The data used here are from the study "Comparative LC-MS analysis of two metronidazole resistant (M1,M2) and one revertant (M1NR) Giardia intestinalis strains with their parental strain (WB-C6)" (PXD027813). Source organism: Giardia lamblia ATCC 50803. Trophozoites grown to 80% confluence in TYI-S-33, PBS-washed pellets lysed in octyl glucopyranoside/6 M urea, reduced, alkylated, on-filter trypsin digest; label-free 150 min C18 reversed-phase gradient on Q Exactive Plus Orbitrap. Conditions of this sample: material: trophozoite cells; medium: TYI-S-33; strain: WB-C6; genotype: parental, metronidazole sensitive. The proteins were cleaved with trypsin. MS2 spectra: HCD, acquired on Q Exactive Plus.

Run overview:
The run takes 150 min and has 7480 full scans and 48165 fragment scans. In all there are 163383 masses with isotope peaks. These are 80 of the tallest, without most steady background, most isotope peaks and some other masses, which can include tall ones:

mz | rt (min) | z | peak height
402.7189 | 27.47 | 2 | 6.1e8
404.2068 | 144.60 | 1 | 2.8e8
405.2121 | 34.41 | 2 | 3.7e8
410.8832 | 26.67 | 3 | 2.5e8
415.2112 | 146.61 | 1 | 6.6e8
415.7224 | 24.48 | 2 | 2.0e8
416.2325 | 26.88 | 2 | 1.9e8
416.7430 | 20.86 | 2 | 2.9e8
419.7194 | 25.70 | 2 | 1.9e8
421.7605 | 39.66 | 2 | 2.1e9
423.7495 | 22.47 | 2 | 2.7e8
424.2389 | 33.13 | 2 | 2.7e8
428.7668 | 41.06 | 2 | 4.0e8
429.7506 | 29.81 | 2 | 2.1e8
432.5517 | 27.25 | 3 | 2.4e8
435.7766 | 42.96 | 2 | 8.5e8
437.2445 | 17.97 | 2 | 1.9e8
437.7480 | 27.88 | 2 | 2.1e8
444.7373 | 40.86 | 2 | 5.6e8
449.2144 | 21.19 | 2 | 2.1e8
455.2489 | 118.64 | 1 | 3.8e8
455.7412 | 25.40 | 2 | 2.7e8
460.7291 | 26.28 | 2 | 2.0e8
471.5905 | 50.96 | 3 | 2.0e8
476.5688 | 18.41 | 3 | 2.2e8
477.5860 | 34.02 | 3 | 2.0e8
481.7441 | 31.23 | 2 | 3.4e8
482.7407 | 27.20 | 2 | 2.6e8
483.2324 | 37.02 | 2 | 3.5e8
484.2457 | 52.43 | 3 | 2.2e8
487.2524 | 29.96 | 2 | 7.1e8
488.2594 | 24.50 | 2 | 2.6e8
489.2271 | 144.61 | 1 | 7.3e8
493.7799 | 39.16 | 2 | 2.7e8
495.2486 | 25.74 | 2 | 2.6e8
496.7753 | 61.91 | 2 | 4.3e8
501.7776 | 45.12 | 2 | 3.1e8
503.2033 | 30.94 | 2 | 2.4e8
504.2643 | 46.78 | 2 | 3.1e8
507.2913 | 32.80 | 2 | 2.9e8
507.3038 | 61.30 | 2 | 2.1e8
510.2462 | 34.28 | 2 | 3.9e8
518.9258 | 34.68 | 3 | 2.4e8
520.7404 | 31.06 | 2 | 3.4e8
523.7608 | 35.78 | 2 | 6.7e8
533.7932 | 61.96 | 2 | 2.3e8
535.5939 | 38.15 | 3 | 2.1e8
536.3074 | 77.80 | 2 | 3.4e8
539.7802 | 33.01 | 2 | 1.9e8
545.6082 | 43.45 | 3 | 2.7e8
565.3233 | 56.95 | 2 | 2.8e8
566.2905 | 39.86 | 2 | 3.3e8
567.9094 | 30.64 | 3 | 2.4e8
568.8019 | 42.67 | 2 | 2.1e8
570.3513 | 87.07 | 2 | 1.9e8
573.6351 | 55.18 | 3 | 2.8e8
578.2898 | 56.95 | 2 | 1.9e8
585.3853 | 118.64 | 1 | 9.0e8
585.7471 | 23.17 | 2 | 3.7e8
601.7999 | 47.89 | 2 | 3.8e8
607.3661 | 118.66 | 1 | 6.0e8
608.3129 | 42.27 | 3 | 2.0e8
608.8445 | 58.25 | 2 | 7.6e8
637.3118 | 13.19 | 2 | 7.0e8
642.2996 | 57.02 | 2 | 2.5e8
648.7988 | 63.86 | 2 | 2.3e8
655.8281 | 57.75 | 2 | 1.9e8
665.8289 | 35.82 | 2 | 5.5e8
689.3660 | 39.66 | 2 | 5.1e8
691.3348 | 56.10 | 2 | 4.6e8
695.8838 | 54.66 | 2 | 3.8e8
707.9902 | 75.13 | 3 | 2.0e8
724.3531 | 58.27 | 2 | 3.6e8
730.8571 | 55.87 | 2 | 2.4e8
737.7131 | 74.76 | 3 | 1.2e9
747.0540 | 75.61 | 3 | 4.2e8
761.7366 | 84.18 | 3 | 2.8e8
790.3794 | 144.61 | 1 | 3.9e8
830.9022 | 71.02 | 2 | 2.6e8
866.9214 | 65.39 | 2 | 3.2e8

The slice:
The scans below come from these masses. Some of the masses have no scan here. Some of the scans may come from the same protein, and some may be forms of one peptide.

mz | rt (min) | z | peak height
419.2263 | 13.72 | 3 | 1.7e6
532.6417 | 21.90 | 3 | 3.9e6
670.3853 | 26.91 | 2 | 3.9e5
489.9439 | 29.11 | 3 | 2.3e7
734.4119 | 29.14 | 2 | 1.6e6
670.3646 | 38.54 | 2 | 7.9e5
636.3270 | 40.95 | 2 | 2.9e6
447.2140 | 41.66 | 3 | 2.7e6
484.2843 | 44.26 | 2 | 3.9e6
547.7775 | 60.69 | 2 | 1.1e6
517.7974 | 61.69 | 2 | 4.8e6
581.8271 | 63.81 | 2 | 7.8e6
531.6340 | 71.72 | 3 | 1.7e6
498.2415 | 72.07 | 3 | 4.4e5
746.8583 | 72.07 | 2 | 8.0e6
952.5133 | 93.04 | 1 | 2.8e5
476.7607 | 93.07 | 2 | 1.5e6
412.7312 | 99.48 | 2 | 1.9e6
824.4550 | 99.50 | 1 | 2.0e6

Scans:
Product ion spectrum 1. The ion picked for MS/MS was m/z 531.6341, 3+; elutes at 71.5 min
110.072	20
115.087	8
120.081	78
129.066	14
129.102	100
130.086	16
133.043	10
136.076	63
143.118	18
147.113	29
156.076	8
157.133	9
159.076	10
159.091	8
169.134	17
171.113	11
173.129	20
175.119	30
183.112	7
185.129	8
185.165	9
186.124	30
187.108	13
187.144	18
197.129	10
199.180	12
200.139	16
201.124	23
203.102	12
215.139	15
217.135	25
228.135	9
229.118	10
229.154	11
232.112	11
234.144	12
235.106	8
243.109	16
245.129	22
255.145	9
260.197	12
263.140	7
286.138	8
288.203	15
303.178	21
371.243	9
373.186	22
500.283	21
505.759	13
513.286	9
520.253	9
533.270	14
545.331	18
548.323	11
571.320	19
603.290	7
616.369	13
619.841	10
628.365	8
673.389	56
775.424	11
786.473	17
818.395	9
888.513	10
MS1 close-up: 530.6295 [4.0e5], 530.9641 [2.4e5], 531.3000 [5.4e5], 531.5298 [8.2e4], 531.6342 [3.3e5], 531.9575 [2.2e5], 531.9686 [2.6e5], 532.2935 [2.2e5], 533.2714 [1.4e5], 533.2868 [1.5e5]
Ion assignments:
147.113  y1 +K
260.197  y2 +I
545.331  y5 +GEV
616.369  y6 +A
673.389  y7 +G
786.473  y8 +L
186.124  b2 +GK
129.102  y1-H2O
130.086  y1-NH3
286.138  GEV internal
373.186  PFQ internal
520.253  PFQF internal
120.081  immonium F
Ranked matches: {"GKPFQFTLGAGEVIK at M+1": "99%"}
Source protein: peptidylprolyl isomerase (GL50803_0010450, Q8I6M8)

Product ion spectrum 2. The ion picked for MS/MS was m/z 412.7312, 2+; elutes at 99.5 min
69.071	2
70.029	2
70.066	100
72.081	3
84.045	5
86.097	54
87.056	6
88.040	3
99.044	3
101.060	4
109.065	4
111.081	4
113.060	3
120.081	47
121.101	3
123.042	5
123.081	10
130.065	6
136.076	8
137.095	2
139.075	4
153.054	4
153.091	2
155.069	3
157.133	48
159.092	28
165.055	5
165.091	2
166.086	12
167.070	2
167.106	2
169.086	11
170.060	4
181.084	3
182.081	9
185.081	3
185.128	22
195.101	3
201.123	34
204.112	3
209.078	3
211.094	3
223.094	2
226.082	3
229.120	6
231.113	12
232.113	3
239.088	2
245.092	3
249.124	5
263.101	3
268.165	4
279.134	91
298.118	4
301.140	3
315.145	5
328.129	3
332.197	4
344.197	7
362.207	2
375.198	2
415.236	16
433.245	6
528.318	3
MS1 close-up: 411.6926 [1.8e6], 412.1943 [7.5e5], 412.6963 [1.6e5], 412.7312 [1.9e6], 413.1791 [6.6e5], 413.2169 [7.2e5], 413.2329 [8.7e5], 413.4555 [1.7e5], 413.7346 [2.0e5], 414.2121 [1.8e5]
Ion assignments:
182.081  y1 +Y
279.134  y2 +P
185.128  b2 +AL
332.197  b3 +F
433.245  b4 +T
415.236  b4-H2O
528.318  b5-H2O
157.133  a2
231.113  FT-H2O internal
249.124  FT internal
344.197  LFT-H2O internal
362.207  LFT internal
70.066  immonium P
86.097  immonium L/I
120.081  immonium F
136.076  immonium Y
Ranked matches: {"ALFTIPY": "95%"}
Source protein: peptidylprolyl isomerase (GL50803_0010450, Q8I6M8)

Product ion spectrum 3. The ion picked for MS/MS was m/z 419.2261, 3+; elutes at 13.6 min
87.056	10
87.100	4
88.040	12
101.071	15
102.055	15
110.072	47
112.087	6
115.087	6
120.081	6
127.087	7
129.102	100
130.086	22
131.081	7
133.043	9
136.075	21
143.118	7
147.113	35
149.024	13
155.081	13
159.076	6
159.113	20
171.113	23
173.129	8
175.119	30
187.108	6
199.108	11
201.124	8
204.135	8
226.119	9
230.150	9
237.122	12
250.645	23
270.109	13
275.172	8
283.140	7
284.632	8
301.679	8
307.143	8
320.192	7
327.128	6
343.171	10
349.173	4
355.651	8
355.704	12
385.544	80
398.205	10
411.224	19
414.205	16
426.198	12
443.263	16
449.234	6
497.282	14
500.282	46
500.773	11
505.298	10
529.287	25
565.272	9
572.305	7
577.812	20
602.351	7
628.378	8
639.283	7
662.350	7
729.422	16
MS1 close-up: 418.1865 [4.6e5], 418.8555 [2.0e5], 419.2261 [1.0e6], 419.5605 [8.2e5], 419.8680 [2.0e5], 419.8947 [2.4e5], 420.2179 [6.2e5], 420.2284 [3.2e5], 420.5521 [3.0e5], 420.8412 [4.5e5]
Ion assignments:
147.113  y1 +K
204.135  y2 +G
275.172  y3 +A
500.282  y5 +PQ
250.645  y5 2+
628.378  y6 +K
729.422  y7 +T
443.263  y9 2+ +GV
500.773  y10 2+ +D
529.287  y11 2+ +G
577.812  y12 2+ +P
385.544  y12 3+
199.108  b2 +TP
129.102  y1-H2O
130.086  y1-NH3
187.108  y2-NH3
171.113  a2
270.109  PGD internal
327.128  PGDG internal
426.198  PGDGV internal
88.040  immonium D
101.071  immonium Q
Ranked matches: {"TPGDGVTKPQAGK": "99%"}
Source protein: peptidylprolyl isomerase (GL50803_0010450, Q8I6M8)

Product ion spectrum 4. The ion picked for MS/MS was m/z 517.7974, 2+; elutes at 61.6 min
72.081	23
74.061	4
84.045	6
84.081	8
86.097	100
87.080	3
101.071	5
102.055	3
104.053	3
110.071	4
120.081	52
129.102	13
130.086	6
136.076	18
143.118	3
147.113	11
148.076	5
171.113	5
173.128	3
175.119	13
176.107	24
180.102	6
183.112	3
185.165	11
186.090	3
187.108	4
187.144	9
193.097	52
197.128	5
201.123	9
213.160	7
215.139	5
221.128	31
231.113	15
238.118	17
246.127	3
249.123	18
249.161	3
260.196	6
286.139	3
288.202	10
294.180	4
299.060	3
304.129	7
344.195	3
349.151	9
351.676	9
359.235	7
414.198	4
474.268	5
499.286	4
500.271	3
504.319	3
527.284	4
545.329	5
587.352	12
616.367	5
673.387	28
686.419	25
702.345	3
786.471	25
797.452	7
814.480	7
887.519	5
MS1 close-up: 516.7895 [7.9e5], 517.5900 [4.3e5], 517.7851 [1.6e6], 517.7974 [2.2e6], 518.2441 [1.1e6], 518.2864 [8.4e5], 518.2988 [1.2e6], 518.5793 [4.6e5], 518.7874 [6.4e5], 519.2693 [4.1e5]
Ion assignments:
147.113  y1 +K
260.196  y2 +I
545.329  y5 +GEV
616.367  y6 +A
673.387  y7 +G
786.471  y8 +L
887.519  y9 +T
249.123  b2 +FT
129.102  y1-H2O
130.086  y1-NH3
231.113  b2-H2O
344.195  b3-H2O
221.128  a2
143.118  LG-CO internal
171.113  LG internal
185.165  VI-CO internal
187.144  TL-CO internal
197.128  TL-H2O internal
213.160  VI internal
215.139  TL internal
286.139  GEV internal
72.081  immonium V
74.061  immonium T
84.045  immonium E-H2O
84.081  immonium K-NH3
86.097  immonium L/I
102.055  immonium E
120.081  immonium F
Ranked matches: {"FTLGAGEVIK": "99%"}
Source protein: peptidylprolyl isomerase (GL50803_0010450, Q8I6M8)

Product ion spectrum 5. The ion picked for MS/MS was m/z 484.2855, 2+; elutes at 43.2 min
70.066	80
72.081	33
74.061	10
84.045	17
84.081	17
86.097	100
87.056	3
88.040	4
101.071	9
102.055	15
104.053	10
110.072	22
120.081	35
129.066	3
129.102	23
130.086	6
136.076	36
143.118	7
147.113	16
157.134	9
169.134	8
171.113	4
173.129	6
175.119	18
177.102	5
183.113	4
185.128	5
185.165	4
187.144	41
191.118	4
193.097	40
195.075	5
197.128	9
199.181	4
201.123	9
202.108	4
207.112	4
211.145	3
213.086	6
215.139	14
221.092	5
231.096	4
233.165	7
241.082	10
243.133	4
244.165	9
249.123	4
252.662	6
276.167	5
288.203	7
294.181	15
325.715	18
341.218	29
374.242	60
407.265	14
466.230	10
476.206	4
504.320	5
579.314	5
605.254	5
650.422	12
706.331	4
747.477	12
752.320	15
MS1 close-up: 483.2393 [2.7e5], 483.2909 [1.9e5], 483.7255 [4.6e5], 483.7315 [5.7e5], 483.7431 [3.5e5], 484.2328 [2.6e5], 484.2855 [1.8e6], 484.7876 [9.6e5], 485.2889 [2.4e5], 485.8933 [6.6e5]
Ion assignments:
147.113  y1 +K
244.165  y2 +P
341.218  y3 +P
650.422  y6 +PVI
325.715  y6 2+
747.477  y7 +P
374.242  y7 2+
221.092  b2 +GY
129.102  y1-H2O
130.086  y1-NH3
193.097  a2
169.134  PV-CO internal
197.128  PV internal
211.145  IP internal
294.181  PPV internal
407.265  PPVI internal
504.320  PPVIP internal
70.066  immonium P
72.081  immonium V
84.081  immonium K-NH3
86.097  immonium L/I
136.076  immonium Y
Ranked matches: {"GYPPVIPPK": "98%"}
Source protein: peptidylprolyl isomerase (GL50803_0010450, Q8I6M8)

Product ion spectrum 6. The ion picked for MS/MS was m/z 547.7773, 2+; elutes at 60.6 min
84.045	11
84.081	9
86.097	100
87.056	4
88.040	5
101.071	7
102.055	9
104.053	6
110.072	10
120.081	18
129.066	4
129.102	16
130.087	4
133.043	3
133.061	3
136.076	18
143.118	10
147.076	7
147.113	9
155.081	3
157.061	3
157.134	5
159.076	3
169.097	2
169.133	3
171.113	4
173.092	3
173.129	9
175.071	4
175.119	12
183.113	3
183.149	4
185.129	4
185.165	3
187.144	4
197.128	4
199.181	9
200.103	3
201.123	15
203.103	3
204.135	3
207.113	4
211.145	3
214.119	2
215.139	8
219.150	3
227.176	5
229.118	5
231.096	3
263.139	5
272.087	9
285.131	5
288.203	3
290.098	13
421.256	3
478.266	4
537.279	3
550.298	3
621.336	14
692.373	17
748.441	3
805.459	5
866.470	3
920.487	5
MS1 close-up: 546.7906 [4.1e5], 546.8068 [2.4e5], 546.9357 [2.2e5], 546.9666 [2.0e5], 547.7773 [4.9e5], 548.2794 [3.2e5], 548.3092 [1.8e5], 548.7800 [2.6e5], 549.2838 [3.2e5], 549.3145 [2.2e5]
Ion assignments:
175.119  y1 +R
421.256  y3 +FV
550.298  y4 +E
621.336  y5 +A
692.373  y6 +A
805.459  y7 +L
920.487  y8 +D
175.071  b2 +SS
290.098  b3 +D
157.061  b2-H2O
272.087  b3-H2O
147.076  a2
157.134  LA-CO internal
185.129  LA internal
201.123  DL-CO internal
229.118  DL internal
84.045  immonium E-H2O
86.097  immonium L/I
88.040  immonium D
102.055  immonium E
120.081  immonium F
Ranked matches: {"SSDLAAEFVR": "99%"}
Source protein: Uncharacterized protein (GL50803_00137603, A0A644FBM3)

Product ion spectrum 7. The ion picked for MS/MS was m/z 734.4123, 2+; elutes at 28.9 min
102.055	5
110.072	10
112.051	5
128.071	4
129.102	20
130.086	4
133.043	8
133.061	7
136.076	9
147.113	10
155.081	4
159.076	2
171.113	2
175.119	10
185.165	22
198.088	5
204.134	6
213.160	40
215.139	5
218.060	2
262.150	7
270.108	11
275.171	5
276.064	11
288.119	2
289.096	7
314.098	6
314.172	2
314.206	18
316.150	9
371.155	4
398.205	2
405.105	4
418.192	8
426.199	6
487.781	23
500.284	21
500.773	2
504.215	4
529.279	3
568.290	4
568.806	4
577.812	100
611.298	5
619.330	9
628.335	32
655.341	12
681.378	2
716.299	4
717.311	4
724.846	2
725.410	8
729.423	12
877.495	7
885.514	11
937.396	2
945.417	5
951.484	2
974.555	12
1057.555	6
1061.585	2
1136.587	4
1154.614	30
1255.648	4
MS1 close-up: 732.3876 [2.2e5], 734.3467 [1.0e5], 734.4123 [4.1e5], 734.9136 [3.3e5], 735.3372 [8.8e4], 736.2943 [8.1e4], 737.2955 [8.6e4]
Ion assignments:
147.113  y1 +K
204.134  y2 +G
275.171  y3 +A
500.284  y5 +PQ
729.423  y7 +TK
885.514  y9 +GV
500.773  y10 2+ +D
1057.555  y11 +G
529.279  y11 2+
1154.614  y12 +P
577.812  y12 2+
1255.648  y13 +T
628.335  y13 2+
213.160  b2 +VL
314.206  b3 +T
129.102  y1-H2O
130.086  y1-NH3
568.806  y12-H2O 2+
619.330  y13-H2O 2+
185.165  a2
725.410  prec-H2O 2+
155.081  PG internal
215.139  LT internal
270.108  PGD internal
371.155  TPGD internal
426.199  PGDGV internal
Ranked matches: {"VLTPGDGVTKPQAGK": "50%", "VITPGDGVTKPQAGK": "50%"}
Source protein: peptidylprolyl isomerase (GL50803_0010450, Q8I6M8)

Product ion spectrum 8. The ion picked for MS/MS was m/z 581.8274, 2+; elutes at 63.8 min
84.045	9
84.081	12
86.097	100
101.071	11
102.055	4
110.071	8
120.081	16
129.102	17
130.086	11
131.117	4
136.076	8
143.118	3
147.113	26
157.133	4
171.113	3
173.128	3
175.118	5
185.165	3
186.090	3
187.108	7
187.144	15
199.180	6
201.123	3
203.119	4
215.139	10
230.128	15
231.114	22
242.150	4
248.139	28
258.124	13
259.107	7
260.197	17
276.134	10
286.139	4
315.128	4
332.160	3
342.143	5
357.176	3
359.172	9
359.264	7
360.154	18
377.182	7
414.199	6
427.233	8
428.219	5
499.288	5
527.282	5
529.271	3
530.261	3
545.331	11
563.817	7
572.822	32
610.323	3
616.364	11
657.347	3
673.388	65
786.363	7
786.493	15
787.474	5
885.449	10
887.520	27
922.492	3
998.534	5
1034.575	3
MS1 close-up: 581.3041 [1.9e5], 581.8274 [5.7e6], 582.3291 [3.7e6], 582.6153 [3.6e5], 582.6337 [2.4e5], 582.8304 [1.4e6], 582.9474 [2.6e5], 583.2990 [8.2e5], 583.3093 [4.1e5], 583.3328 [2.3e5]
Against scan 4, this peptide measures about 128.06 Da heavier. The peaks in common include that scan's y1, y2, y5, y6, y7 and y9. Moved by the same mass: scan 4's b2 to 377.182 (b3 here).
Ion assignments:
147.113  y1 +K
260.197  y2 +I
359.264  y3 +V
545.331  y5 +GE
616.364  y6 +A
673.388  y7 +G
887.520  y9 +TL
276.134  b2 +QF
377.182  b3 +T
129.102  y1-H2O
130.086  y1-NH3
258.124  b2-H2O
259.107  b2-NH3
359.172  b3-H2O
360.154  b3-NH3
530.261  b5-NH3
885.449  b9-H2O
998.534  b10-H2O
101.071  a1
248.139  a2
572.822  prec-H2O 2+
143.118  LG-CO internal
171.113  LG internal
187.144  TL-CO internal
215.139  TL internal
242.150  LGA internal
286.139  GEV internal
315.128  GAGE internal
357.176  AGEV internal
84.045  immonium E-H2O
84.081  immonium K-NH3
86.097  immonium L/I
102.055  immonium E
120.081  immonium F
Ranked matches: {"QFTLGAGEVIK": "99%"}
Source protein: peptidylprolyl isomerase (GL50803_0010450, Q8I6M8)

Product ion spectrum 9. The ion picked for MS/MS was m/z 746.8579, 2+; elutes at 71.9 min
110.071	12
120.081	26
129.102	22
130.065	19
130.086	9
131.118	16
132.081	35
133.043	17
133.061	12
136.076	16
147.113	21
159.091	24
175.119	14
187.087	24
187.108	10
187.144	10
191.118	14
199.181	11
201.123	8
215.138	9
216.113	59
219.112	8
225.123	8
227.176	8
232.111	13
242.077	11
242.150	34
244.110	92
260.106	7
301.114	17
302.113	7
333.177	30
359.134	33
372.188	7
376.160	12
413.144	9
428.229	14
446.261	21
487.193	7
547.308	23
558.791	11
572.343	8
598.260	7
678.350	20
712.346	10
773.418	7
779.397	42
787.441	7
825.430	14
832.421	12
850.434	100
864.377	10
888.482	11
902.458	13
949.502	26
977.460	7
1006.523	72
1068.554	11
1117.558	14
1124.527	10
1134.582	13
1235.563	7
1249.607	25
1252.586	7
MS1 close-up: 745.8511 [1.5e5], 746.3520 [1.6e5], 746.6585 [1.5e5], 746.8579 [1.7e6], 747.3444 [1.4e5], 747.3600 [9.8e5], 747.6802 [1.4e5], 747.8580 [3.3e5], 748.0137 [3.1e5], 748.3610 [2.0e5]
Ion assignments:
147.113  y1 +K
333.177  y3 +GE
446.261  y4 +L
547.308  y5 +T
678.350  y6 +M
779.397  y7 +T
850.434  y8 +A
949.502  y9 +V
1006.523  y10 +G
1134.582  y11 +Q
1249.607  y12 +D
244.110  b2 +GW
359.134  b3 +D
487.193  b4 +Q
129.102  y1-H2O
130.086  y1-NH3
832.421  y8-H2O
1117.558  y11-NH3
558.791  y11-H2O 2+
216.113  a2
187.144  TL-CO internal
215.138  TL internal
301.114  DQG internal
302.113  WD internal
159.091  immonium W
Ranked matches: {"GWDQGVATMTLGEK": "99%"}
Source protein: peptidylprolyl isomerase (GL50803_0010450, Q8I6M8)

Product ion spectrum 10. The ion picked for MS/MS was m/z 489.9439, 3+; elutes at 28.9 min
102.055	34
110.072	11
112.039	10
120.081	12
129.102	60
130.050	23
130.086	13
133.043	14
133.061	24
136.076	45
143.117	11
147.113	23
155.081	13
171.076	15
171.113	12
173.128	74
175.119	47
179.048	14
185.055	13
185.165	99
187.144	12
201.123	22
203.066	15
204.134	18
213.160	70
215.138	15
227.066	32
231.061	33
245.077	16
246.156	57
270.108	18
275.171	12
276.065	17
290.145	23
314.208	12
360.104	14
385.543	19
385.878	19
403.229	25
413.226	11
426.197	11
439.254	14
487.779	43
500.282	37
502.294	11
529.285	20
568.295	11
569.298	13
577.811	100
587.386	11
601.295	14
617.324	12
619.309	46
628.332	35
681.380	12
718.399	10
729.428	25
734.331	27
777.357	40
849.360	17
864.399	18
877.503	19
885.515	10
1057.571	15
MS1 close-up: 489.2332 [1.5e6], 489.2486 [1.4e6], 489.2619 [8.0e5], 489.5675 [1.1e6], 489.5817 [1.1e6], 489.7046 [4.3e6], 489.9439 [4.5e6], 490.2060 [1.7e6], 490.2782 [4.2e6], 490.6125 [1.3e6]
Ion assignments:
147.113  y1 +K
204.134  y2 +G
275.171  y3 +A
403.229  y4 +Q
500.282  y5 +P
729.428  y7 +TK
885.515  y9 +GV
1057.571  y11 +GD
529.285  y11 2+
577.811  y12 2+ +P
385.543  y12 3+
628.332  y13 2+ +T
213.160  b2 +VL
314.208  b3 +T
129.102  y1-H2O
130.086  y1-NH3
569.298  y12-NH3 2+
185.165  a2
270.108  PGD internal
426.197  PGDGV internal
385.878  y12 3+ isotope
Ranked matches: {"VLTPGDGVTKPQAGK": "50%", "VITPGDGVTKPQAGK": "50%"}
Source protein: peptidylprolyl isomerase (GL50803_0010450, Q8I6M8)

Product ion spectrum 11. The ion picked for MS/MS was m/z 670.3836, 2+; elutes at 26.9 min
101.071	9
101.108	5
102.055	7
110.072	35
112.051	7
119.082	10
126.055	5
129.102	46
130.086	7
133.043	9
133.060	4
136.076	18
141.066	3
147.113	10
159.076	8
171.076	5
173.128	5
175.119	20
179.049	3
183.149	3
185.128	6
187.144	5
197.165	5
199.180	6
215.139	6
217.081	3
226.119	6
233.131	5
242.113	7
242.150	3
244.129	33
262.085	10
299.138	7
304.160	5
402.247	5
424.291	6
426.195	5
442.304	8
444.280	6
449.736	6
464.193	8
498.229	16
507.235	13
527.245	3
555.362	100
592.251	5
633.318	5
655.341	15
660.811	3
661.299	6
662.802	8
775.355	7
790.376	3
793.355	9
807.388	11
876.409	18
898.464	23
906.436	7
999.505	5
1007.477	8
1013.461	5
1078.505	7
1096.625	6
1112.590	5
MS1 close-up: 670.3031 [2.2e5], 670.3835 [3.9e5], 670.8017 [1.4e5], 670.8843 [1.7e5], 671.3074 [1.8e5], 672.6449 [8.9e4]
Ion assignments:
244.129  y2 +PQ
898.464  y9
449.736  y9 2+
999.505  y10 +T
1112.590  y11 +L
442.304  b4
1096.625  b11
226.119  y2-H2O
424.291  b4-H2O
101.108  a1
101.071  immonium Q
Ranked matches: {"KVLTPGDGVTKPQ": "30%", "KVITPGDGVTKPQ": "30%", "another sequence or form": "40%"}
Source protein: peptidylprolyl isomerase (GL50803_0010450, Q8I6M8), if the peptide is right

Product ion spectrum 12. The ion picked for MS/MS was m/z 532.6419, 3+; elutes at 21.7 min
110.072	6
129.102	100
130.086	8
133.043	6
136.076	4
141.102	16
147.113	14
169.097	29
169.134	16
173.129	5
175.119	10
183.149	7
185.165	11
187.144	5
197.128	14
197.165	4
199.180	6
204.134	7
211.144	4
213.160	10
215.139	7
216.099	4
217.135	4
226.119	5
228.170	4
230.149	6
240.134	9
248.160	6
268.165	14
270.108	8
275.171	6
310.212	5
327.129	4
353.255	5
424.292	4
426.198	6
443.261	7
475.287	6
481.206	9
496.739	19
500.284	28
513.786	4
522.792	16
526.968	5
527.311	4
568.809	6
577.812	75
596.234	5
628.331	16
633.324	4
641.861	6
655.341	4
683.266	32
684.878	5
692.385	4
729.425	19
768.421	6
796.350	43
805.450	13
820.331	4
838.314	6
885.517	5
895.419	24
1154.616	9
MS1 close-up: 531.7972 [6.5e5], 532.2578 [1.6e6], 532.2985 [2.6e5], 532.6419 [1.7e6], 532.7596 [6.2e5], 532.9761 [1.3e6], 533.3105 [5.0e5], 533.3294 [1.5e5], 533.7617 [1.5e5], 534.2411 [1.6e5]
Ion assignments:
147.113  y1 +K
204.134  y2 +G
275.171  y3 +A
500.284  y5 +PQ
729.425  y7 +TK
885.517  y9 +GV
443.261  y9 2+
1154.616  y12 +PGD
577.812  y12 2+
628.331  y13 2+ +T
684.878  y14 2+ +L
228.170  b2 +KV
768.421  b8
129.102  y1-H2O
130.086  y1-NH3
568.809  y12-H2O 2+
211.144  b2-NH3
424.292  b4-H2O
526.968  prec-NH3 3+
270.108  PGD internal
327.129  PGDG internal
426.198  PGDGV internal
Ranked matches: {"KVLTPGDGVTKPQAGK": "50%", "KVITPGDGVTKPQAGK": "50%"}
Source protein: peptidylprolyl isomerase (GL50803_0010450, Q8I6M8)

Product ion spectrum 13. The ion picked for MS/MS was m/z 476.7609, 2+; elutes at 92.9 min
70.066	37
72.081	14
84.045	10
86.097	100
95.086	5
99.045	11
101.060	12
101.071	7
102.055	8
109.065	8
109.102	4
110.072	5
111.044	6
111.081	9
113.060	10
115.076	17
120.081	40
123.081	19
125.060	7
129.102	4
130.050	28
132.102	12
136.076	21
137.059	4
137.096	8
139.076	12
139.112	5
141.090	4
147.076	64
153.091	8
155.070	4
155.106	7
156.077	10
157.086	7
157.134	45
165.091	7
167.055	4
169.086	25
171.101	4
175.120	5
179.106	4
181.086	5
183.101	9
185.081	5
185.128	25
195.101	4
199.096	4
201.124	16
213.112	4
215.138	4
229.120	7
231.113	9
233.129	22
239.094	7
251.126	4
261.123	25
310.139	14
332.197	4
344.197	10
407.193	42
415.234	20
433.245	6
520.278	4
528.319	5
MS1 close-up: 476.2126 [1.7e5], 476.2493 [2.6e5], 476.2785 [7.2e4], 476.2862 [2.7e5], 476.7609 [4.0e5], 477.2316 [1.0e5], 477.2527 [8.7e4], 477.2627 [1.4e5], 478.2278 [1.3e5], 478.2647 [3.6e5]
Relative to scan 2, the neutral mass is about 128.06 Da heavier. The peaks in common include scan 2's b2, b3 and b4. Shifted by that mass: scan 2's y1 to 310.139 (y2 here), y2 to 407.193 (y3 here).
Ion assignments:
147.076  y1 +Q
310.139  y2 +Y
407.193  y3 +P
520.278  y4 +I
185.128  b2 +AL
332.197  b3 +F
433.245  b4 +T
130.050  y1-NH3
415.234  b4-H2O
528.319  b5-H2O
157.134  a2
215.138  TI internal
233.129  PY-CO internal
261.123  PY internal
70.066  immonium P
84.045  immonium Q-NH3
86.097  immonium L/I
101.071  immonium Q
120.081  immonium F
136.076  immonium Y
Ranked matches: {"ALFTIPYQ": "99%"}
Source protein: peptidylprolyl isomerase (GL50803_0010450, Q8I6M8)

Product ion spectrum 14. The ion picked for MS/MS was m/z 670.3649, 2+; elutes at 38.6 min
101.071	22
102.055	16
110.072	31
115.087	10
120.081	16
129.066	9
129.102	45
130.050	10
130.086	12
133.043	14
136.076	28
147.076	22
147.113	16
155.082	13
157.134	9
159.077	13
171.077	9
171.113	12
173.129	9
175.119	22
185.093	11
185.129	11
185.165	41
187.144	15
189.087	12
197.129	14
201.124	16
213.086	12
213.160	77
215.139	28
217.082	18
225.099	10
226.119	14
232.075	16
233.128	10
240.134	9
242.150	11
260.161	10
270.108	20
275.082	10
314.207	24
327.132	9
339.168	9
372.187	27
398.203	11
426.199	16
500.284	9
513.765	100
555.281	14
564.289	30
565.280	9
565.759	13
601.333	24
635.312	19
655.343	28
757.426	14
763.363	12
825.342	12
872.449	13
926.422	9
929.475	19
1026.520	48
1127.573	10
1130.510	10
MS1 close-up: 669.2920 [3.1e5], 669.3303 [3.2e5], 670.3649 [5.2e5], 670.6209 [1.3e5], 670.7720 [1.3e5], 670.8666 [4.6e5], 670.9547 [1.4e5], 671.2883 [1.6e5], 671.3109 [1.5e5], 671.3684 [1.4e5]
Ion assignments:
147.076  y2 +AG
372.187  y4 +PQ
500.284  y5 +K
601.333  y6 +T
757.426  y8 +GV
872.449  y9 +D
929.475  y10 +G
1026.520  y11 +P
513.765  y11 2+
1127.573  y12 +T
564.289  y12 2+
213.160  b2 +VL
314.207  b3 +T
129.066  y2-H2O
555.281  y12-H2O 2+
185.165  a2
270.108  PGD internal
327.132  PGDG internal
426.199  PGDGV internal
101.071  immonium Q
Ranked matches: {"VLTPGDGVTKPQAG": "50%", "VITPGDGVTKPQAG": "50%"}
Source protein: peptidylprolyl isomerase (GL50803_0010450, Q8I6M8)

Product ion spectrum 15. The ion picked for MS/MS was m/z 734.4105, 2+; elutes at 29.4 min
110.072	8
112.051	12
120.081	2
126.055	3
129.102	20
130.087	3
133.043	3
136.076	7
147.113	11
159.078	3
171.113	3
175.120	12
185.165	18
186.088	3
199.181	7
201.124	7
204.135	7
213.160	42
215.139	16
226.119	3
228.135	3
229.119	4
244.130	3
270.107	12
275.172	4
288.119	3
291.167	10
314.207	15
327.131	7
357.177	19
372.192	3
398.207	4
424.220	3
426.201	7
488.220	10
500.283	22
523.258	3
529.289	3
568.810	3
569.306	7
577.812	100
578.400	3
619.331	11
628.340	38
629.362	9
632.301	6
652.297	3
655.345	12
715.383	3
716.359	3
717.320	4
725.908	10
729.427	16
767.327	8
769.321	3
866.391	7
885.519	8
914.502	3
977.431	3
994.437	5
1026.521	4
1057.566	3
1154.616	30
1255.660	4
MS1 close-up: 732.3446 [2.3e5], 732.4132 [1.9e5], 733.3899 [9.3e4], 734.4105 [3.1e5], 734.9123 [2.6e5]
Ion assignments:
147.113  y1 +K
204.135  y2 +G
275.172  y3 +A
500.283  y5 +PQ
729.427  y7 +TK
885.519  y9 +GV
1057.566  y11 +GD
529.289  y11 2+
1154.616  y12 +P
577.812  y12 2+
1255.660  y13 +T
628.340  y13 2+
213.160  b2 +VL
314.207  b3 +T
129.102  y1-H2O
130.087  y1-NH3
568.810  y12-H2O 2+
569.306  y12-NH3 2+
619.331  y13-H2O 2+
185.165  a2
725.908  prec-NH3 2+
201.124  VT internal
215.139  LT internal
226.119  PQ internal
270.107  PGD internal
327.131  PGDG internal
426.201  PGDGV internal
Ranked matches: {"VLTPGDGVTKPQAGK": "50%", "VITPGDGVTKPQAGK": "50%"}
Source protein: peptidylprolyl isomerase (GL50803_0010450, Q8I6M8)

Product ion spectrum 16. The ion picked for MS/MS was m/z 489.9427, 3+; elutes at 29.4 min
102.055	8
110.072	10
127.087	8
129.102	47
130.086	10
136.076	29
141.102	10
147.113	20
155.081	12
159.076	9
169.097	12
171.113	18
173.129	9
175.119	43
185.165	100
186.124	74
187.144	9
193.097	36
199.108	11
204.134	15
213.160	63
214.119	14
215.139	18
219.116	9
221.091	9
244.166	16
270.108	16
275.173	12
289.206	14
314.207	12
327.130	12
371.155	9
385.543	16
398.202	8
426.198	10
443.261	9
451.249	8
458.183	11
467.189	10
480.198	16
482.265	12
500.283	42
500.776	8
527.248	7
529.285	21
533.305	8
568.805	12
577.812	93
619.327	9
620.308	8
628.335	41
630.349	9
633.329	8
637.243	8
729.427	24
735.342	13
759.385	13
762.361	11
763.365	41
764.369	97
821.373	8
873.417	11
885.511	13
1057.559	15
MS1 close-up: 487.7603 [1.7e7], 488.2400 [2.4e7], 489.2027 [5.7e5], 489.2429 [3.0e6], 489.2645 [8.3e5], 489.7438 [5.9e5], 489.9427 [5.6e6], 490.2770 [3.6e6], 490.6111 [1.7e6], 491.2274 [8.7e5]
Ion assignments:
147.113  y1 +K
204.134  y2 +G
275.173  y3 +A
500.283  y5 +PQ
729.427  y7 +TK
885.511  y9 +GV
443.261  y9 2+
500.776  y10 2+ +D
1057.559  y11 +G
529.285  y11 2+
577.812  y12 2+ +P
385.543  y12 3+
628.335  y13 2+ +T
213.160  b2 +VL
314.207  b3 +T
533.305  b11 2+
129.102  y1-H2O
130.086  y1-NH3
186.124  y2-H2O
568.805  y12-H2O 2+
619.327  y13-H2O 2+
185.165  a2
127.087  PG-CO internal
155.081  PG internal
171.113  TP-CO internal
187.144  LT-CO internal
199.108  TP internal
215.139  LT internal
270.108  PGD internal
327.130  PGDG internal
371.155  TPGD internal
426.198  PGDGV internal
527.248  PGDGVT internal
Ranked matches: {"VLTPGDGVTKPQAGK": "50%", "VITPGDGVTKPQAGK": "50%"}
Source protein: peptidylprolyl isomerase (GL50803_0010450, Q8I6M8)

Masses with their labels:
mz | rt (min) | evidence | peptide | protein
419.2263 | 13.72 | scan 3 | TPGDGVTKPQAGK | peptidylprolyl isomerase (Q8I6M8)
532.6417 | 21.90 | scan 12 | KVLTPGDGVTKPQAGK (I or L uncertain) | peptidylprolyl isomerase (Q8I6M8)
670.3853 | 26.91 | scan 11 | KVLTPGDGVTKPQ (only a guess) | peptidylprolyl isomerase (Q8I6M8), if the peptide is right
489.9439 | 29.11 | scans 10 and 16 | VLTPGDGVTKPQAGK (I or L uncertain) | peptidylprolyl isomerase (Q8I6M8)
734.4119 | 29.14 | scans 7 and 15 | VLTPGDGVTKPQAGK (I or L uncertain) | peptidylprolyl isomerase (Q8I6M8)
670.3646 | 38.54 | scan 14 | VLTPGDGVTKPQAG (I or L uncertain) | peptidylprolyl isomerase (Q8I6M8)
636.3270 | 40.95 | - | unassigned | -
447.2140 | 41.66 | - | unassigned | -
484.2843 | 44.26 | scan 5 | GYPPVIPPK | peptidylprolyl isomerase (Q8I6M8)
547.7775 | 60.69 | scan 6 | SSDLAAEFVR | Uncharacterized protein (A0A644FBM3)
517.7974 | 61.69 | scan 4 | FTLGAGEVIK | peptidylprolyl isomerase (Q8I6M8)
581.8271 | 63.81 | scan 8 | QFTLGAGEVIK | peptidylprolyl isomerase (Q8I6M8)
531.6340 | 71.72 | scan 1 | GKPFQFTLGAGEVIK at M+1 | peptidylprolyl isomerase (Q8I6M8)
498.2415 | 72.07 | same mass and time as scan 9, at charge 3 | GWDQGVATMTLGEK | peptidylprolyl isomerase (Q8I6M8)
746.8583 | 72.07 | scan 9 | GWDQGVATMTLGEK | peptidylprolyl isomerase (Q8I6M8)
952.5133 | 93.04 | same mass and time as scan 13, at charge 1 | ALFTIPYQ | peptidylprolyl isomerase (Q8I6M8)
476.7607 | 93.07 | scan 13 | ALFTIPYQ | peptidylprolyl isomerase (Q8I6M8)
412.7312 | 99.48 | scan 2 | ALFTIPY | peptidylprolyl isomerase (Q8I6M8)
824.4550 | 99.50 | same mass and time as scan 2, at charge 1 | ALFTIPY | peptidylprolyl isomerase (Q8I6M8)

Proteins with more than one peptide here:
- Scans 1, 2, 3, 4, 5, 7, 8, 9, 10, 12, 13, 14, 15 and 16: 11 peptides of peptidylprolyl isomerase (GL50803_0010450, Q8I6M8). These scans cover residues 8-23, 46-82 and 89-97 of its 109 residues. Scan 11 may belong here too.